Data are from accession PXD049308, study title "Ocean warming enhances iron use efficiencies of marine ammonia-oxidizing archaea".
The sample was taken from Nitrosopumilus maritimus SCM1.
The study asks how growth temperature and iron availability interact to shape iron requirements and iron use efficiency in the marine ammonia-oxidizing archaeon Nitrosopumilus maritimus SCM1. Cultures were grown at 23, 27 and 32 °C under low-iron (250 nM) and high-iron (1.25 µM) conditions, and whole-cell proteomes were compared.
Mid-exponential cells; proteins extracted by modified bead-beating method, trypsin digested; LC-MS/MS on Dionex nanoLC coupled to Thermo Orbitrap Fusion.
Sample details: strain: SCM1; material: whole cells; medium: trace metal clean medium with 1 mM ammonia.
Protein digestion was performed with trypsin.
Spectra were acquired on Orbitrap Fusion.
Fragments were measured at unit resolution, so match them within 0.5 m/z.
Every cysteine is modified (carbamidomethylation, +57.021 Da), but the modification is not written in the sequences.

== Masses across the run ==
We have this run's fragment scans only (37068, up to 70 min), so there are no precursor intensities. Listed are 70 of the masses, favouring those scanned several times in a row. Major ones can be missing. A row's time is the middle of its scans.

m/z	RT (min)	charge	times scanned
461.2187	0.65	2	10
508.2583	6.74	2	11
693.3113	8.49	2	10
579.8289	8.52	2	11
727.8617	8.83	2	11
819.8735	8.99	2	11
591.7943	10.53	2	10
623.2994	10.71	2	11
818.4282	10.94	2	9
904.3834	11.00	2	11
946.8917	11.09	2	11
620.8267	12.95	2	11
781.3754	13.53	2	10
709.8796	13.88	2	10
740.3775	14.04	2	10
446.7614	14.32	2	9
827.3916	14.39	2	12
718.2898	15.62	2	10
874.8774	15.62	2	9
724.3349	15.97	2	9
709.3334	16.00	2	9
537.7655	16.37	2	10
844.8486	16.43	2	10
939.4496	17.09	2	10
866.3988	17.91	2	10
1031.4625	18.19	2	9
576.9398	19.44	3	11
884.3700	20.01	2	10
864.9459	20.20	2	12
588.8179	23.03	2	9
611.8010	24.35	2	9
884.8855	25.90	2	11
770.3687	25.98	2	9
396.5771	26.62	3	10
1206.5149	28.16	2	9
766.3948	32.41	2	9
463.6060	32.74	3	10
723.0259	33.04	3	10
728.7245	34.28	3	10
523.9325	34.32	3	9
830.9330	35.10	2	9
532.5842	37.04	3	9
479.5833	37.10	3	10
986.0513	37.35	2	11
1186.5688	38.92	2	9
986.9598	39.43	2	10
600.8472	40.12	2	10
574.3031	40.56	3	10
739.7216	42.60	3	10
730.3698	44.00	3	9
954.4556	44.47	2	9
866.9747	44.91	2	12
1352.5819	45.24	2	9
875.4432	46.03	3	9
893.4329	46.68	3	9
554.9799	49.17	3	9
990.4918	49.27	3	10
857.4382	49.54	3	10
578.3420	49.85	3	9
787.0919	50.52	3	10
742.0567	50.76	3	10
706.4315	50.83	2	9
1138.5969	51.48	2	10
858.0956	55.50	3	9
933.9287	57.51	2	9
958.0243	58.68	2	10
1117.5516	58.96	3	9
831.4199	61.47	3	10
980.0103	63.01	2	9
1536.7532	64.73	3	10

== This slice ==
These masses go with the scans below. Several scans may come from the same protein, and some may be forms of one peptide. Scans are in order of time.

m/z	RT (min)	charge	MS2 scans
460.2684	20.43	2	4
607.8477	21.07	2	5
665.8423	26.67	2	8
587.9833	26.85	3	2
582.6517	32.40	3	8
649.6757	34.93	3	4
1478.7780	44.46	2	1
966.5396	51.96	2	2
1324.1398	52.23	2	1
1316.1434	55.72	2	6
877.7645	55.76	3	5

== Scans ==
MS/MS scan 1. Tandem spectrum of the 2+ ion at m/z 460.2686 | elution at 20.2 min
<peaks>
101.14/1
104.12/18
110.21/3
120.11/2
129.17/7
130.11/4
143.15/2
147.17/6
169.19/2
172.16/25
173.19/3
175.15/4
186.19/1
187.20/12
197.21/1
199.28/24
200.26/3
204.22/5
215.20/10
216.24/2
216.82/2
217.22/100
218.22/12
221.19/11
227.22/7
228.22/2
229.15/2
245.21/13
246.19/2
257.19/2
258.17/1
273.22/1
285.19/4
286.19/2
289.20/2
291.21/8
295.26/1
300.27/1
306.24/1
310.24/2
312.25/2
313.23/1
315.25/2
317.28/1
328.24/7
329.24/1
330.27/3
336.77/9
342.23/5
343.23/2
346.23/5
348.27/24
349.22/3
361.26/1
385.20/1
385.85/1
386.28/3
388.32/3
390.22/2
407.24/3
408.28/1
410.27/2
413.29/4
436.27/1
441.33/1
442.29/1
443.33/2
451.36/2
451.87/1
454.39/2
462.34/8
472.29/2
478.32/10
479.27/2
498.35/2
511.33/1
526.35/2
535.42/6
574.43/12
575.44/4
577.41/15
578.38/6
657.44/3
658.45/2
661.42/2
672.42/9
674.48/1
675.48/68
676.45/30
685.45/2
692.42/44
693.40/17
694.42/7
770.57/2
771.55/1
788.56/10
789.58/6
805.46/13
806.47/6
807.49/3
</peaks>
Identified fragments: 147.17 y1 +K, 204.22 y2 +G, 291.21 y3 +S, 348.27 y4 +G, 574.43 y6 +II, 675.48 y7 +T, 788.56 y8 +I, 245.21 b2 +MI, 346.23 b3 +T, 129.17 y1-18, 187.20 y2-17, 330.27 y4-18, 443.33 y5-18, 657.44 y7-18, 770.57 y8-18, 227.22 b2-18, 328.24 b3-18, 217.22 a2, 451.36 precursor-18^2, 575.44 y6+i, 676.45 y7+i, 789.58 y8+i
Best candidate: MITIIGSGK
Confidence in the match: 99%
Source protein: Malate dehydrogenase (mdh, A9A450)

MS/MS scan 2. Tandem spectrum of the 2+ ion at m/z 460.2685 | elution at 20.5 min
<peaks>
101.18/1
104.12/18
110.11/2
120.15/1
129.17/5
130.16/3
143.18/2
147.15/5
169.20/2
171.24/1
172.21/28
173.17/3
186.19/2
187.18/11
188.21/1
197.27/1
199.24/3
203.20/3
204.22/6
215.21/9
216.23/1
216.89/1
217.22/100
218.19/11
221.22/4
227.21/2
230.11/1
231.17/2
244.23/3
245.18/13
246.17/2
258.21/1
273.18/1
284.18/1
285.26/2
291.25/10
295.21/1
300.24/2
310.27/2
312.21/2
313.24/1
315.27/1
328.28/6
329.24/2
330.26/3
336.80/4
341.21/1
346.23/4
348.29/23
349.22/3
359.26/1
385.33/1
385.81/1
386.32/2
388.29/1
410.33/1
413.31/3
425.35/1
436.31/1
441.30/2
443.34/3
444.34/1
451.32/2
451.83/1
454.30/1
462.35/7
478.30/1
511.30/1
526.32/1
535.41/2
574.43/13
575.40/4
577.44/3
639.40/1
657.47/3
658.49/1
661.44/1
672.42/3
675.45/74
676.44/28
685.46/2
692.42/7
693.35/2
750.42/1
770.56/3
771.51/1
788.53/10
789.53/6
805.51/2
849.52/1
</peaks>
The same precursor as scan 1 and at about the same time. Recurring here: that scan's b3, y1, y2, y3, y4, y6, y7 and y8.
Identified fragments: 147.15 y1 +K, 204.22 y2 +G, 291.25 y3 +S, 348.29 y4 +G, 574.43 y6 +II, 675.45 y7 +T, 788.53 y8 +I, 245.18 b2 +MI, 346.23 b3 +T, 129.17 y1-18, 187.18 y2-17, 330.26 y4-18, 443.34 y5-18, 657.47 y7-18, 770.56 y8-18, 328.28 b3-18, 441.30 b4-18, 217.22 a2, 575.40 y6+i, 658.49 y7-18+i, 676.44 y7+i, 789.53 y8+i
Best candidate: MITIIGSGK
Confidence in the match: 99%
Source protein: Malate dehydrogenase (mdh, A9A450)

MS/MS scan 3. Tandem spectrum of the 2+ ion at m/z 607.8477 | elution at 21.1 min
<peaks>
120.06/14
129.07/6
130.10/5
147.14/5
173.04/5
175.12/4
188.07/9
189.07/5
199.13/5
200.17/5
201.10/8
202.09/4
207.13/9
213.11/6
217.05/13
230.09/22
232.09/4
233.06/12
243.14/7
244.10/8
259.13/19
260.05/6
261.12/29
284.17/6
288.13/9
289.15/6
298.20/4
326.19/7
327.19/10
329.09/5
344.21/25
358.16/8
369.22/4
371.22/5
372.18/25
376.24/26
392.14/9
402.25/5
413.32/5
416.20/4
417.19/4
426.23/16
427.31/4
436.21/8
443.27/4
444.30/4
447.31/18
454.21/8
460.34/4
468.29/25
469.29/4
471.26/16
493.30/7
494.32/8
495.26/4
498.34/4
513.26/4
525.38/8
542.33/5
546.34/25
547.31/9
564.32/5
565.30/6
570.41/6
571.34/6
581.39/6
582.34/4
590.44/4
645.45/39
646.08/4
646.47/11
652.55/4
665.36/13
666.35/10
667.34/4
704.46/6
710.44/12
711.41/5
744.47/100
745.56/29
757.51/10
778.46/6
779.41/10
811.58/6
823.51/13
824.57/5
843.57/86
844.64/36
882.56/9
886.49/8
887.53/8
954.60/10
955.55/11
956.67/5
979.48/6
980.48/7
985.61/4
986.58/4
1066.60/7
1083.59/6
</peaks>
Identified fragments: 175.12 y1 +R, 232.09 y2 +G, 376.24 y4 +GS, 447.31 y5 +A, 546.34 y6 +V, 645.45 y7 +V, 744.47 y8 +V, 843.57 y9 +V, 259.13 b3 +GSN, 372.18 b4 +I, 471.26 b5 +V, 358.16 y4-18, 454.21 b5-17, 344.21 a4, 443.27 a5, 542.33 a6, 811.58 a9, 955.55 a11, 547.31 y6+i, 745.56 y8+i, 844.64 y9+i
Best candidate: GSNIVVVVAGSGR
Confidence in the match: 99%
Source protein: Malate dehydrogenase (mdh, A9A450)

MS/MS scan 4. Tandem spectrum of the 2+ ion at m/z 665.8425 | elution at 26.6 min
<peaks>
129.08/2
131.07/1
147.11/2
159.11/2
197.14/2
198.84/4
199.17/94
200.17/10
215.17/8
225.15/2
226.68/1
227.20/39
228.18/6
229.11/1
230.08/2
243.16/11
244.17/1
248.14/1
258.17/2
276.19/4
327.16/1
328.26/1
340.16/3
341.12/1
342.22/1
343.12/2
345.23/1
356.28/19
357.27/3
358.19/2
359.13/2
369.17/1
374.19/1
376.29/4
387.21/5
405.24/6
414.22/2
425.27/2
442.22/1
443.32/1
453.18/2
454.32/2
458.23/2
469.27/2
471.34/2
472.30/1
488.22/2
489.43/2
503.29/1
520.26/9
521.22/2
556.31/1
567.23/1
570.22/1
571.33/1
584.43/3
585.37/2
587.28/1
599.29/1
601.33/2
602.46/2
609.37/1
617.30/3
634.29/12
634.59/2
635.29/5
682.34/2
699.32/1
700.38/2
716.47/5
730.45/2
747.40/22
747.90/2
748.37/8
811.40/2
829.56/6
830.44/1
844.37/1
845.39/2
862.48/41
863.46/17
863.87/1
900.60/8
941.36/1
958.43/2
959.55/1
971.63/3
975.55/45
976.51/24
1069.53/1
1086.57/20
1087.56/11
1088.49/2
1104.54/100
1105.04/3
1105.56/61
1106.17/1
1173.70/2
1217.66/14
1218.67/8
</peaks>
Identified fragments: 147.11 y1 +K, 276.19 y2 +E, 405.24 y3 +E, 520.26 y4 +D, 634.29 y5 +N, 747.40 y6 +L, 862.48 y7 +D, 975.55 y8 +L, 1104.54 y9 +E, 1217.66 y10 +I, 227.20 b2 +II, 356.28 b3 +E, 584.43 b5 +LD, 258.17 y2-18, 387.21 y3-18, 617.30 y5-17, 730.45 y6-17, 958.43 y8-17, 1086.57 y9-18, 199.17 a2, 357.27 b3+i, 521.22 y4+i, 863.46 y7+i, 959.55 y8-17+i, 976.51 y8+i, 1218.67 y10+i
Best candidate: IIELDLNDEEK
Confidence in the match: 99%
Source protein: Malate dehydrogenase (mdh, A9A450)

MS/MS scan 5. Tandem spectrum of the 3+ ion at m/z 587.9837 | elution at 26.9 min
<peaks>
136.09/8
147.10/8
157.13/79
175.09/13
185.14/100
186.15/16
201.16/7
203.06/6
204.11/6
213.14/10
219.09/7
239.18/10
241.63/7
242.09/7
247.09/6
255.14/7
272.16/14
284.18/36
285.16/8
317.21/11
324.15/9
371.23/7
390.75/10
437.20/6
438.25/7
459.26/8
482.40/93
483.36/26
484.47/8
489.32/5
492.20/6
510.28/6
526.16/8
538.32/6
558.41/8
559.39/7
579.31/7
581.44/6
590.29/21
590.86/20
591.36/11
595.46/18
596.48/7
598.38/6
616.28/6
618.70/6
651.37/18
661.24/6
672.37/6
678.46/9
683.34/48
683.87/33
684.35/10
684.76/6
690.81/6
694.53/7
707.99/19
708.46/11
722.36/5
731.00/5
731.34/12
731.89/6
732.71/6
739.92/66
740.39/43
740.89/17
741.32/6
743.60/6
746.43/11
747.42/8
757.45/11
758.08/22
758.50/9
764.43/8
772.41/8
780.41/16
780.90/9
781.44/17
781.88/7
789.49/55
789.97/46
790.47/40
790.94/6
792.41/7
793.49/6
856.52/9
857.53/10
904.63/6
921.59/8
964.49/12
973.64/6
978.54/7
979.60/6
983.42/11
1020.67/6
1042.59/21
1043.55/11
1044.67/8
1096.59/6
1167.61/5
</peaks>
Identified fragments: 175.09 y1 +R, 272.16 y2 +P, 482.40 y4 +PL, 241.63 y4^2, 595.46 y5 +L, 856.52 y7 +NM(+15.99), 1042.59 y9 +GE, 590.29 y10^2 +H, 683.34 y12^2 +GE, 739.92 y13^2 +I, 789.49 y14^2 +V, 185.14 b2 +AL, 284.18 b3 +V, 1020.67 b10, 1167.61 b11 +M(+15.99), 255.14 y2-17, 780.41 y14-18^2, 157.13 a2 or y1-18, 483.36 y4+i, 596.48 y5+i, 1043.55 y9+i
Best candidate: ALVIGEHGENM(+15.99)LPLPR
Confidence in the match: 99%
Source protein: Malate dehydrogenase (mdh, A9A450)

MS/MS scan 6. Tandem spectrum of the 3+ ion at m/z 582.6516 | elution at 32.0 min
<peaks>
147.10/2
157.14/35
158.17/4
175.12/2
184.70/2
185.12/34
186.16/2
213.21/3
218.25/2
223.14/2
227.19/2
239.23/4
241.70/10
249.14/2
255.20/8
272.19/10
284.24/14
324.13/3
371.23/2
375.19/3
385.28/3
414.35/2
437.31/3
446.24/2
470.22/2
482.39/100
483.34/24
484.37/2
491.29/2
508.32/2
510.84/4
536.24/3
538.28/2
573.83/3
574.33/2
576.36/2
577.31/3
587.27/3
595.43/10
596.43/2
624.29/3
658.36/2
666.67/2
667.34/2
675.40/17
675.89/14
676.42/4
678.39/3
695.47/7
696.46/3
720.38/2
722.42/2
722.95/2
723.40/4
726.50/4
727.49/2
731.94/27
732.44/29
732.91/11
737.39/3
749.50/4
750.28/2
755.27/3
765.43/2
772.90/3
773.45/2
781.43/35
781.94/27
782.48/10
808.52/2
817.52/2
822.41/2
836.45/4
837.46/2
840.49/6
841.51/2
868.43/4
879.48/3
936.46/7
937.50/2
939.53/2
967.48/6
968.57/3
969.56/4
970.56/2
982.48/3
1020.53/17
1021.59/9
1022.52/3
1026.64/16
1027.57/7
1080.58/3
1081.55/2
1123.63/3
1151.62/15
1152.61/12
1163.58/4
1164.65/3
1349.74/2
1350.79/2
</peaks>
Compared with scan 5, this peptide measures about 16.00 Da lighter. The peaks in common include scan 5's b2, b3, b10, y1, y2, y4, y4^2 and y5. Shifted by that mass, divided by the ion's charge: that scan's b11 to 1151.62, y7 to 840.49, y9 to 1026.64, y12^2 to 675.40, y13^2 to 731.94.
Identified fragments: 175.12 y1 +R, 272.19 y2 +P, 385.28 y3 +L, 482.39 y4 +P, 241.70 y4^2, 595.43 y5 +L, 726.50 y6 +M, 840.49 y7 +N, 969.56 y8 +E, 1026.64 y9 +G, 1163.58 y10 +H, 1349.74 y12 +GE, 675.40 y12^2, 731.94 y13^2 +I, 781.43 y14^2 +V, 185.12 b2 +AL, 284.24 b3 +V, 720.38 b7, 1020.53 b10 +GEN, 510.84 b10^2, 1151.62 b11 +M, 576.36 b11^2, 255.20 y2-17, 157.14 a2 or y1-18, 483.34 y4+i, 596.43 y5+i, 841.51 y7+i, 970.56 y8+i, 1021.59 b10+i, 1027.57 y9+i, 1152.61 b11+i, 1164.65 y10+i, 1350.79 y12+i
Best candidate: ALVIGEHGENMLPLPR
Confidence in the match: 99%
Source protein: Malate dehydrogenase (mdh, A9A450)

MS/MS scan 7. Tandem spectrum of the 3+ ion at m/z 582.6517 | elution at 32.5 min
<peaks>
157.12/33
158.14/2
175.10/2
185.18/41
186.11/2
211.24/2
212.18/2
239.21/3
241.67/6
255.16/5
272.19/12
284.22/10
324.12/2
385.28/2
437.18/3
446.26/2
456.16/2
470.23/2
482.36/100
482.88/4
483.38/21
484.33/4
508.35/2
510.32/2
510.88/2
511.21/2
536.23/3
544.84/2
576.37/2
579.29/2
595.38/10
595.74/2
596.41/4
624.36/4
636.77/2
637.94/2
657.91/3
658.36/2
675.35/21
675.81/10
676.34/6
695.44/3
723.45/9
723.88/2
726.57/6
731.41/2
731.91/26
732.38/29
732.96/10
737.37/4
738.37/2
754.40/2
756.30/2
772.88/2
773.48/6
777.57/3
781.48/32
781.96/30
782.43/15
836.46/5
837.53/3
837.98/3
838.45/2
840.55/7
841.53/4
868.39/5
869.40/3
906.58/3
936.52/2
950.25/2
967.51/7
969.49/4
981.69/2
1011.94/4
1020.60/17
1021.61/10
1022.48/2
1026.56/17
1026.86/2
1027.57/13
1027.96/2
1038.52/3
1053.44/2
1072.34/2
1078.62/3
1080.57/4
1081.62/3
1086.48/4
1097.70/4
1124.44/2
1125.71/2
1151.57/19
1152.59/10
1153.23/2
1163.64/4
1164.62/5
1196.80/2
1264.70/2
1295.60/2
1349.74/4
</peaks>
Same precursor as scan 6. Recurring here: scan 6's y7, y8, y9, y10, y12, y12^2, y13^2 and y14^2.
Identified fragments: 175.10 y1 +R, 272.19 y2 +P, 385.28 y3 +L, 482.36 y4 +P, 241.67 y4^2, 595.38 y5 +L, 726.57 y6 +M, 840.55 y7 +N, 969.49 y8 +E, 1026.56 y9 +G, 1163.64 y10 +H, 1349.74 y12 +GE, 675.35 y12^2, 732.38 y13^2 +I, 781.48 y14^2 +V, 837.98 y15^2 +L, 185.18 b2 +AL, 284.22 b3 +V, 906.58 b9, 1020.60 b10 +N, 1151.57 b11 +M, 1264.70 b12 +L, 255.16 y2-17, 157.12 a2 or y1-18, 841.53 y7+i, 1021.61 b10+i, 1152.59 b11+i
Best candidate: ALVIGEHGENMLPLPR
Confidence in the match: 99%
Source protein: Malate dehydrogenase (mdh, A9A450)

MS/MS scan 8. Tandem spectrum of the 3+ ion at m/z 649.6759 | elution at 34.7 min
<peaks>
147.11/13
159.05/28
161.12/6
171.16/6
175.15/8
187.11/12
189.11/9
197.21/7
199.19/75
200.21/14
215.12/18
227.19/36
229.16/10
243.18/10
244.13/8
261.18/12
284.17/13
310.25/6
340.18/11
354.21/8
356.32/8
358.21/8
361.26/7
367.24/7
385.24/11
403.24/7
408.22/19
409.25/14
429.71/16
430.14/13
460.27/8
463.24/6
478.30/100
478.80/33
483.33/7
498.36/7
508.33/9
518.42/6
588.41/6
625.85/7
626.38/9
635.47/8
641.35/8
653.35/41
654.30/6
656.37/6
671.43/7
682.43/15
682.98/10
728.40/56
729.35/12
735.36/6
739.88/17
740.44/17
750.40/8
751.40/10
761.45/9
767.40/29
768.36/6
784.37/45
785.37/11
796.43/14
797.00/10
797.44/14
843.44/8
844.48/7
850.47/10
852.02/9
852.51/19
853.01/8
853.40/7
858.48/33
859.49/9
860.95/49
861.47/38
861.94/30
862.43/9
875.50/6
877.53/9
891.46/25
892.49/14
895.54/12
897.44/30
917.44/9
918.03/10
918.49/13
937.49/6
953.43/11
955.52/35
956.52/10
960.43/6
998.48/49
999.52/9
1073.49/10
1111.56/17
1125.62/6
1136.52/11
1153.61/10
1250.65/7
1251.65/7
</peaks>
Relative to scan 4, this peptide measures about 616.34 Da heavier. Shared peaks include that scan's b2, b3 and y1. Moved by the same mass: that scan's y4 to 1136.52 (y9 here), y5 to 1250.65 (y10 here).
Identified fragments: 147.11 y1 +K, 261.18 y2 +N, 408.22 y3 +F, 635.47 y5 +QV, 1136.52 y9, 1250.65 y10 +N, 625.85 y10^2, 682.43 y11^2 +L, 739.88 y12^2 +D, 796.43 y13^2 +L, 860.95 y14^2 +E, 917.44 y15^2 +I, 227.19 b2 +II, 356.32 b3 +E, 243.18 y2-18, 875.50 y7-17, 761.45 b13-18^2, 199.19 a2, 1251.65 y10+i
Best candidate: IIELDLNDEEKQVFNK
Confidence in the match: 99%
Source protein: Malate dehydrogenase (mdh, A9A450)

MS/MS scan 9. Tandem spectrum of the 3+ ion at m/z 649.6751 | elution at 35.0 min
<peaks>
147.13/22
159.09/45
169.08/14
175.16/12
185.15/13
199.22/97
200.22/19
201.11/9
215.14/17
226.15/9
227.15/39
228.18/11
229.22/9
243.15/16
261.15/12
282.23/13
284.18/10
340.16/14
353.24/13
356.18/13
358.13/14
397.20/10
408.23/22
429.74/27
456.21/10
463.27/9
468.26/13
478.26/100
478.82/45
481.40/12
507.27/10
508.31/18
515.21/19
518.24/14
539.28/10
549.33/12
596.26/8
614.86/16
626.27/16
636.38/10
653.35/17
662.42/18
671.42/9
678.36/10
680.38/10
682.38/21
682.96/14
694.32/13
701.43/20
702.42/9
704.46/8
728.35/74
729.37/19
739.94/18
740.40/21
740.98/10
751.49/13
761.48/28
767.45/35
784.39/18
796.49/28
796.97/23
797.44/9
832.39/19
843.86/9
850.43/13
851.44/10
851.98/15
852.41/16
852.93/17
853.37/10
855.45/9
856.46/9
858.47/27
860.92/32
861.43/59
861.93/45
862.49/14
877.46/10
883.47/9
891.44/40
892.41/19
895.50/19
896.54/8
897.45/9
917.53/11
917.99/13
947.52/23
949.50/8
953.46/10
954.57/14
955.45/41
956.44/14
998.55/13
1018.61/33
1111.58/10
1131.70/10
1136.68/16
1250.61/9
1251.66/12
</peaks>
Same precursor as scan 8 and at about the same time. The peaks in common include that scan's y3, y9, y10, y11^2, y12^2, y13^2, y14^2 and y15^2.
Identified fragments: 147.13 y1 +K, 261.15 y2 +N, 408.23 y3 +F, 507.27 y4 +V, 1136.68 y9, 1250.61 y10 +N, 682.38 y11^2 +L, 739.94 y12^2 +D, 796.49 y13^2 +L, 860.92 y14^2 +E, 917.53 y15^2 +I, 227.15 b2 +II, 356.18 b3 +E, 843.86 b14^2, 243.15 y2-18, 199.22 a2
Best candidate: IIELDLNDEEKQVFNK
Confidence in the match: 99%
Source protein: Malate dehydrogenase (mdh, A9A450)

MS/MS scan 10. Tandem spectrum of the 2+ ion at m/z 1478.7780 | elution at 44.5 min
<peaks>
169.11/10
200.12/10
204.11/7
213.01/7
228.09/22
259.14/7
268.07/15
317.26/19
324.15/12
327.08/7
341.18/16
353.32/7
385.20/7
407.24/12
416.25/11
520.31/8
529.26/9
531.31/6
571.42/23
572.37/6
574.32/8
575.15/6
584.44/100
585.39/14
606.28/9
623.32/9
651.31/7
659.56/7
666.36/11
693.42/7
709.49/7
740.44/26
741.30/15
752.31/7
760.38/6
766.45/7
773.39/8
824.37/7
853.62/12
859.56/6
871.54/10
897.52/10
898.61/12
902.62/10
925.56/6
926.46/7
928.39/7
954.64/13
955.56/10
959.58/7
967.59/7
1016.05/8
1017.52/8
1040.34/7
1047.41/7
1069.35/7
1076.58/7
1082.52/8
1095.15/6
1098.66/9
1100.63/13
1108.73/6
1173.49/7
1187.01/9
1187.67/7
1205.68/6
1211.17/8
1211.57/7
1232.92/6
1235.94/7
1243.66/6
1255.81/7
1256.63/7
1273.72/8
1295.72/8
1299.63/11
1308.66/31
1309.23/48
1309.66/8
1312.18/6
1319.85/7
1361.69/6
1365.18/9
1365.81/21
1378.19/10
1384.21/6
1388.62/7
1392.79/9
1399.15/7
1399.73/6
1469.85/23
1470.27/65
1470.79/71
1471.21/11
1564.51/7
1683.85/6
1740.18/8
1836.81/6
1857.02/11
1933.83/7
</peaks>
Identified fragments: 204.11 y2 +GK, 317.26 y3 +I, 416.25 y4 +V, 584.44 y6 +PA, 740.44 y8 +GV, 853.62 y9 +I, 954.64 y10 +T, 1255.81 y13 +SDV, 1392.79 y14 +H, 1857.02 y18, 1308.66 y25^2, 1365.18 y26^2 +I, 228.09 b2 +QV, 341.18 b3 +I, 709.49 b7, 1100.63 b10 +YLD, 666.36 y7-17, 324.15 b3-17, 520.31 b5-17, 967.59 b9-18, 1082.52 b10-18, 1683.85 b15-18, 200.12 a2, 1469.85 precursor-18^2, 585.39 y6+i, 741.30 y8+i, 955.56 y10+i, 1256.63 y13+i
Best candidate: QVIPVATYLDGEYDHSDVTIGVPAVIGK
Confidence in the match: 99%
Source protein: Malate dehydrogenase (mdh, A9A450)

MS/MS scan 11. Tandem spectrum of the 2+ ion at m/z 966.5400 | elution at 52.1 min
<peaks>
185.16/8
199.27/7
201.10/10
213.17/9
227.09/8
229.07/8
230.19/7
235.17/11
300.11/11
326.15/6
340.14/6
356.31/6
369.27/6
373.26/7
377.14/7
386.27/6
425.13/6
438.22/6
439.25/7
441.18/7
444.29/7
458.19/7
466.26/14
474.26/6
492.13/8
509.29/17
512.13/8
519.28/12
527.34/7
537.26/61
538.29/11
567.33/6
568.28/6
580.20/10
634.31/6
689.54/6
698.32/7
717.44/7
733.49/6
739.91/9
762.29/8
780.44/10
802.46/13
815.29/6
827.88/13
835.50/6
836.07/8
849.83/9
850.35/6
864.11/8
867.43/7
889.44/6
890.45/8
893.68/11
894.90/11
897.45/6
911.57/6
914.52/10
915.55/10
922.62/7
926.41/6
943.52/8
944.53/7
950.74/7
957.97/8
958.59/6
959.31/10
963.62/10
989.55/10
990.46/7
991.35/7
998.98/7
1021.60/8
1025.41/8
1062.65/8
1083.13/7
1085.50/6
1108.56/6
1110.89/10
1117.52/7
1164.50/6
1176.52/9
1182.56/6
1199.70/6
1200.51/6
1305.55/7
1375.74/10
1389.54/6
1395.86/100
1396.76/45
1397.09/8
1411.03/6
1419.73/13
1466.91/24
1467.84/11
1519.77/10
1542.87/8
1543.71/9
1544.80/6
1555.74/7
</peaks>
Identified fragments: 373.26 y3 +VVR, 444.29 y4 +A, 943.52 y9, 1395.86 y14, 1466.91 y15 +A, 802.46 y16^2 +H, 466.26 b5, 537.26 b6 +A, 634.31 b7 +P, 989.55 b11, 780.44 b17^2, 356.31 y3-17, 893.68 y18-18^2, 519.28 b6-18, 1542.87 b17-17, 438.22 a5, 509.29 a6, 538.29 b6+i, 990.46 b11+i, 1396.76 y14+i, 1467.84 y15+i, 1543.71 b17-17+i
Best candidate: GATVHAPGNAISAIVEAVVR
Confidence in the match: 90%
Source protein: Malate dehydrogenase (mdh, A9A450)

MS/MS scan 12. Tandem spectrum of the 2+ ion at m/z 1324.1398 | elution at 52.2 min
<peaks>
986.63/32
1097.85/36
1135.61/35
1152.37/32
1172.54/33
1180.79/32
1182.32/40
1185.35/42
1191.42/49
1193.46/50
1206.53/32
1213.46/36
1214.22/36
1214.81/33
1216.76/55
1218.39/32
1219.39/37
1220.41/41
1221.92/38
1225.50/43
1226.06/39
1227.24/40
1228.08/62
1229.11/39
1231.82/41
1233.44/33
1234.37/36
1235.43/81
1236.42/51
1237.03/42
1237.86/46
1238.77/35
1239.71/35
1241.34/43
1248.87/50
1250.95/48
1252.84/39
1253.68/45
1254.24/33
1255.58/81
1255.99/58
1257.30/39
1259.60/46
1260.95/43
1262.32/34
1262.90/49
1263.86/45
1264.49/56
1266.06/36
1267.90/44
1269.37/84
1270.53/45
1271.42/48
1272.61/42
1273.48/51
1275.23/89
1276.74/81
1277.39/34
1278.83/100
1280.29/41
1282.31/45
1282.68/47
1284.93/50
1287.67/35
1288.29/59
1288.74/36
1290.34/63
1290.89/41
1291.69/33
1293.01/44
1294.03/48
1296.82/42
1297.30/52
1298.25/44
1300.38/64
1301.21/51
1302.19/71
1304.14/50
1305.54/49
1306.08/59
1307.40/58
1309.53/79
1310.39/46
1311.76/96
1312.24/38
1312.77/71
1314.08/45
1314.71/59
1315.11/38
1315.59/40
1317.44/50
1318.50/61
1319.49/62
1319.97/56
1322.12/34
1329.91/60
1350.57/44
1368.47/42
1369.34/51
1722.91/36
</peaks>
Identified fragments: 986.63 y8, 1311.76 y11 +PLD, 1722.91 y15
Best candidate: YADDSM(+15.99)IIPVTNPLDPMAYITYK
Confidence in the match: 60%
Other possibilities: something else 40%
Source protein: Malate dehydrogenase (mdh, A9A450), if the peptide is right

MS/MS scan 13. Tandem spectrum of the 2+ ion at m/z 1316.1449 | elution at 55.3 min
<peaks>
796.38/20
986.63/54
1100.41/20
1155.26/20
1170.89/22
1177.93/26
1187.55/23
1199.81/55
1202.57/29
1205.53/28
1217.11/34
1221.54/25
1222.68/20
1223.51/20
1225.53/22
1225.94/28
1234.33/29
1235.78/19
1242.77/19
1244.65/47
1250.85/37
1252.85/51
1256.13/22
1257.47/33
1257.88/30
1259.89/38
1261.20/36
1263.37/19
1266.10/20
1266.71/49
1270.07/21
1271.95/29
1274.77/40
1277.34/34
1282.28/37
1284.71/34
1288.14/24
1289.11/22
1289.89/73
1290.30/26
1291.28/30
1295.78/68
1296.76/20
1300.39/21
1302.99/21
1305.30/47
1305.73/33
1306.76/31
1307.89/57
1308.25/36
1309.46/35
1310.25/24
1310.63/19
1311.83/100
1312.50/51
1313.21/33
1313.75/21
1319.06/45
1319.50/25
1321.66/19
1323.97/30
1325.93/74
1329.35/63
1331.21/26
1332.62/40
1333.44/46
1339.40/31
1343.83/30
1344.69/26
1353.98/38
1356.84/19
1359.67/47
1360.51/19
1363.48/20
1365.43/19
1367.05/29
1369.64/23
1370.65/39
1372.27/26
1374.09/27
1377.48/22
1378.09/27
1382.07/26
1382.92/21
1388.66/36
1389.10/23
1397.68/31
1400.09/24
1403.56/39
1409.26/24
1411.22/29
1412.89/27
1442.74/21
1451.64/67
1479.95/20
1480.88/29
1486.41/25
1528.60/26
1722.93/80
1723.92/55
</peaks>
Identified fragments: 986.63 y8, 1311.83 y11 +PLD, 1722.93 y15, 796.38 b7, 1723.92 y15+i
Best candidate: YADDSMIIPVTNPLDPMAYITYK
Confidence in the match: 60%
Other possibilities: something else 40%
Source protein: Malate dehydrogenase (mdh, A9A450), if the peptide is right

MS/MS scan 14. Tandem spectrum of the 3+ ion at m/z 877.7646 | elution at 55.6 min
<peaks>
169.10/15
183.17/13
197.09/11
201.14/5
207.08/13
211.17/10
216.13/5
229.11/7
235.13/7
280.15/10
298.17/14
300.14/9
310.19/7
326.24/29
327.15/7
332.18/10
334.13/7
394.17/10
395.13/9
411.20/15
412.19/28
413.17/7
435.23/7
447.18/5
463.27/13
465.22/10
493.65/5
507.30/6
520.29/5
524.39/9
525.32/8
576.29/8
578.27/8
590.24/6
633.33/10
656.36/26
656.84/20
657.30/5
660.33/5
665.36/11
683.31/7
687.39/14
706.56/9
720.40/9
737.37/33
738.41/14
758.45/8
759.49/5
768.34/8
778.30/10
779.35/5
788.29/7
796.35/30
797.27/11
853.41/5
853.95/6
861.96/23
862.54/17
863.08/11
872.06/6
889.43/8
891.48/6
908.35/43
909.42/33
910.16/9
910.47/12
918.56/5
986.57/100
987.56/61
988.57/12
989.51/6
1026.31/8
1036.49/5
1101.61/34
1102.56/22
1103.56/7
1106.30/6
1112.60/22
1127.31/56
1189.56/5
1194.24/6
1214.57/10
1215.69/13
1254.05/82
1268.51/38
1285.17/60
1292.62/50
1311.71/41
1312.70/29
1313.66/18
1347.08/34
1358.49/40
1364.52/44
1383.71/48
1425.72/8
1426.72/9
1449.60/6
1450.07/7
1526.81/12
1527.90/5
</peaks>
Identified fragments: 310.19 y2 +YK, 411.20 y3 +T, 524.39 y4 +I, 687.39 y5 +Y, 758.45 y6 +A, 889.43 y7 +M, 986.57 y8 +P, 1101.61 y9 +D, 1214.57 y10 +L, 1311.71 y11 +P, 656.36 y11^2, 1425.72 y12 +N, 1526.81 y13 +T, 861.96 y15^2 +PV, 918.56 y16^2 +I, 235.13 b2 +YA, 465.22 b4 +DD, 683.31 b6 +SM, 796.35 b7 +I, 394.17 y3-17, 507.30 y4-17, 332.18 b3-18, 447.18 b4-18, 778.30 b7-18, 891.48 b8-18, 207.08 a2, 768.34 a7, 779.35 b7-18+i, 797.27 b7+i, 987.56 y8+i, 1102.56 y9+i, 1312.70 y11+i, 1426.72 y12+i, 1527.90 y13+i
Best candidate: YADDSMIIPVTNPLDPMAYITYK
Confidence in the match: 99%
Source protein: Malate dehydrogenase (mdh, A9A450)

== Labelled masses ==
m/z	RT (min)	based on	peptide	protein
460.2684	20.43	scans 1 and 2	MITIIGSGK	mdh
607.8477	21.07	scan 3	GSNIVVVVAGSGR	mdh
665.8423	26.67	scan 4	IIELDLNDEEK	mdh
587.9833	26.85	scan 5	ALVIGEHGENM(+15.99)LPLPR	mdh
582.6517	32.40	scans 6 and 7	ALVIGEHGENMLPLPR	mdh
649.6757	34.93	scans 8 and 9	IIELDLNDEEKQVFNK	mdh
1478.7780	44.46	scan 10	QVIPVATYLDGEYDHSDVTIGVPAVIGK	mdh
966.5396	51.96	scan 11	GATVHAPGNAISAIVEAVVR	mdh
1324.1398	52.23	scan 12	YADDSM(+15.99)IIPVTNPLDPMAYITYK (uncertain)	mdh, if the peptide is right
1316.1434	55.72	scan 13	YADDSMIIPVTNPLDPMAYITYK (uncertain)	mdh, if the peptide is right
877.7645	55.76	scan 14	YADDSMIIPVTNPLDPMAYITYK	mdh

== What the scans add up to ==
- Scans 1, 2, 3, 4, 5, 6, 7, 8, 9, 10, 11 and 14: 8 peptides of Malate dehydrogenase (mdh, A9A450). These scans cover residues 1-9, 68-80, 107-129, 167-182, 219-238, 242-269 and 275-290 of its 304 residues. Scans 12 and 13 may belong here too.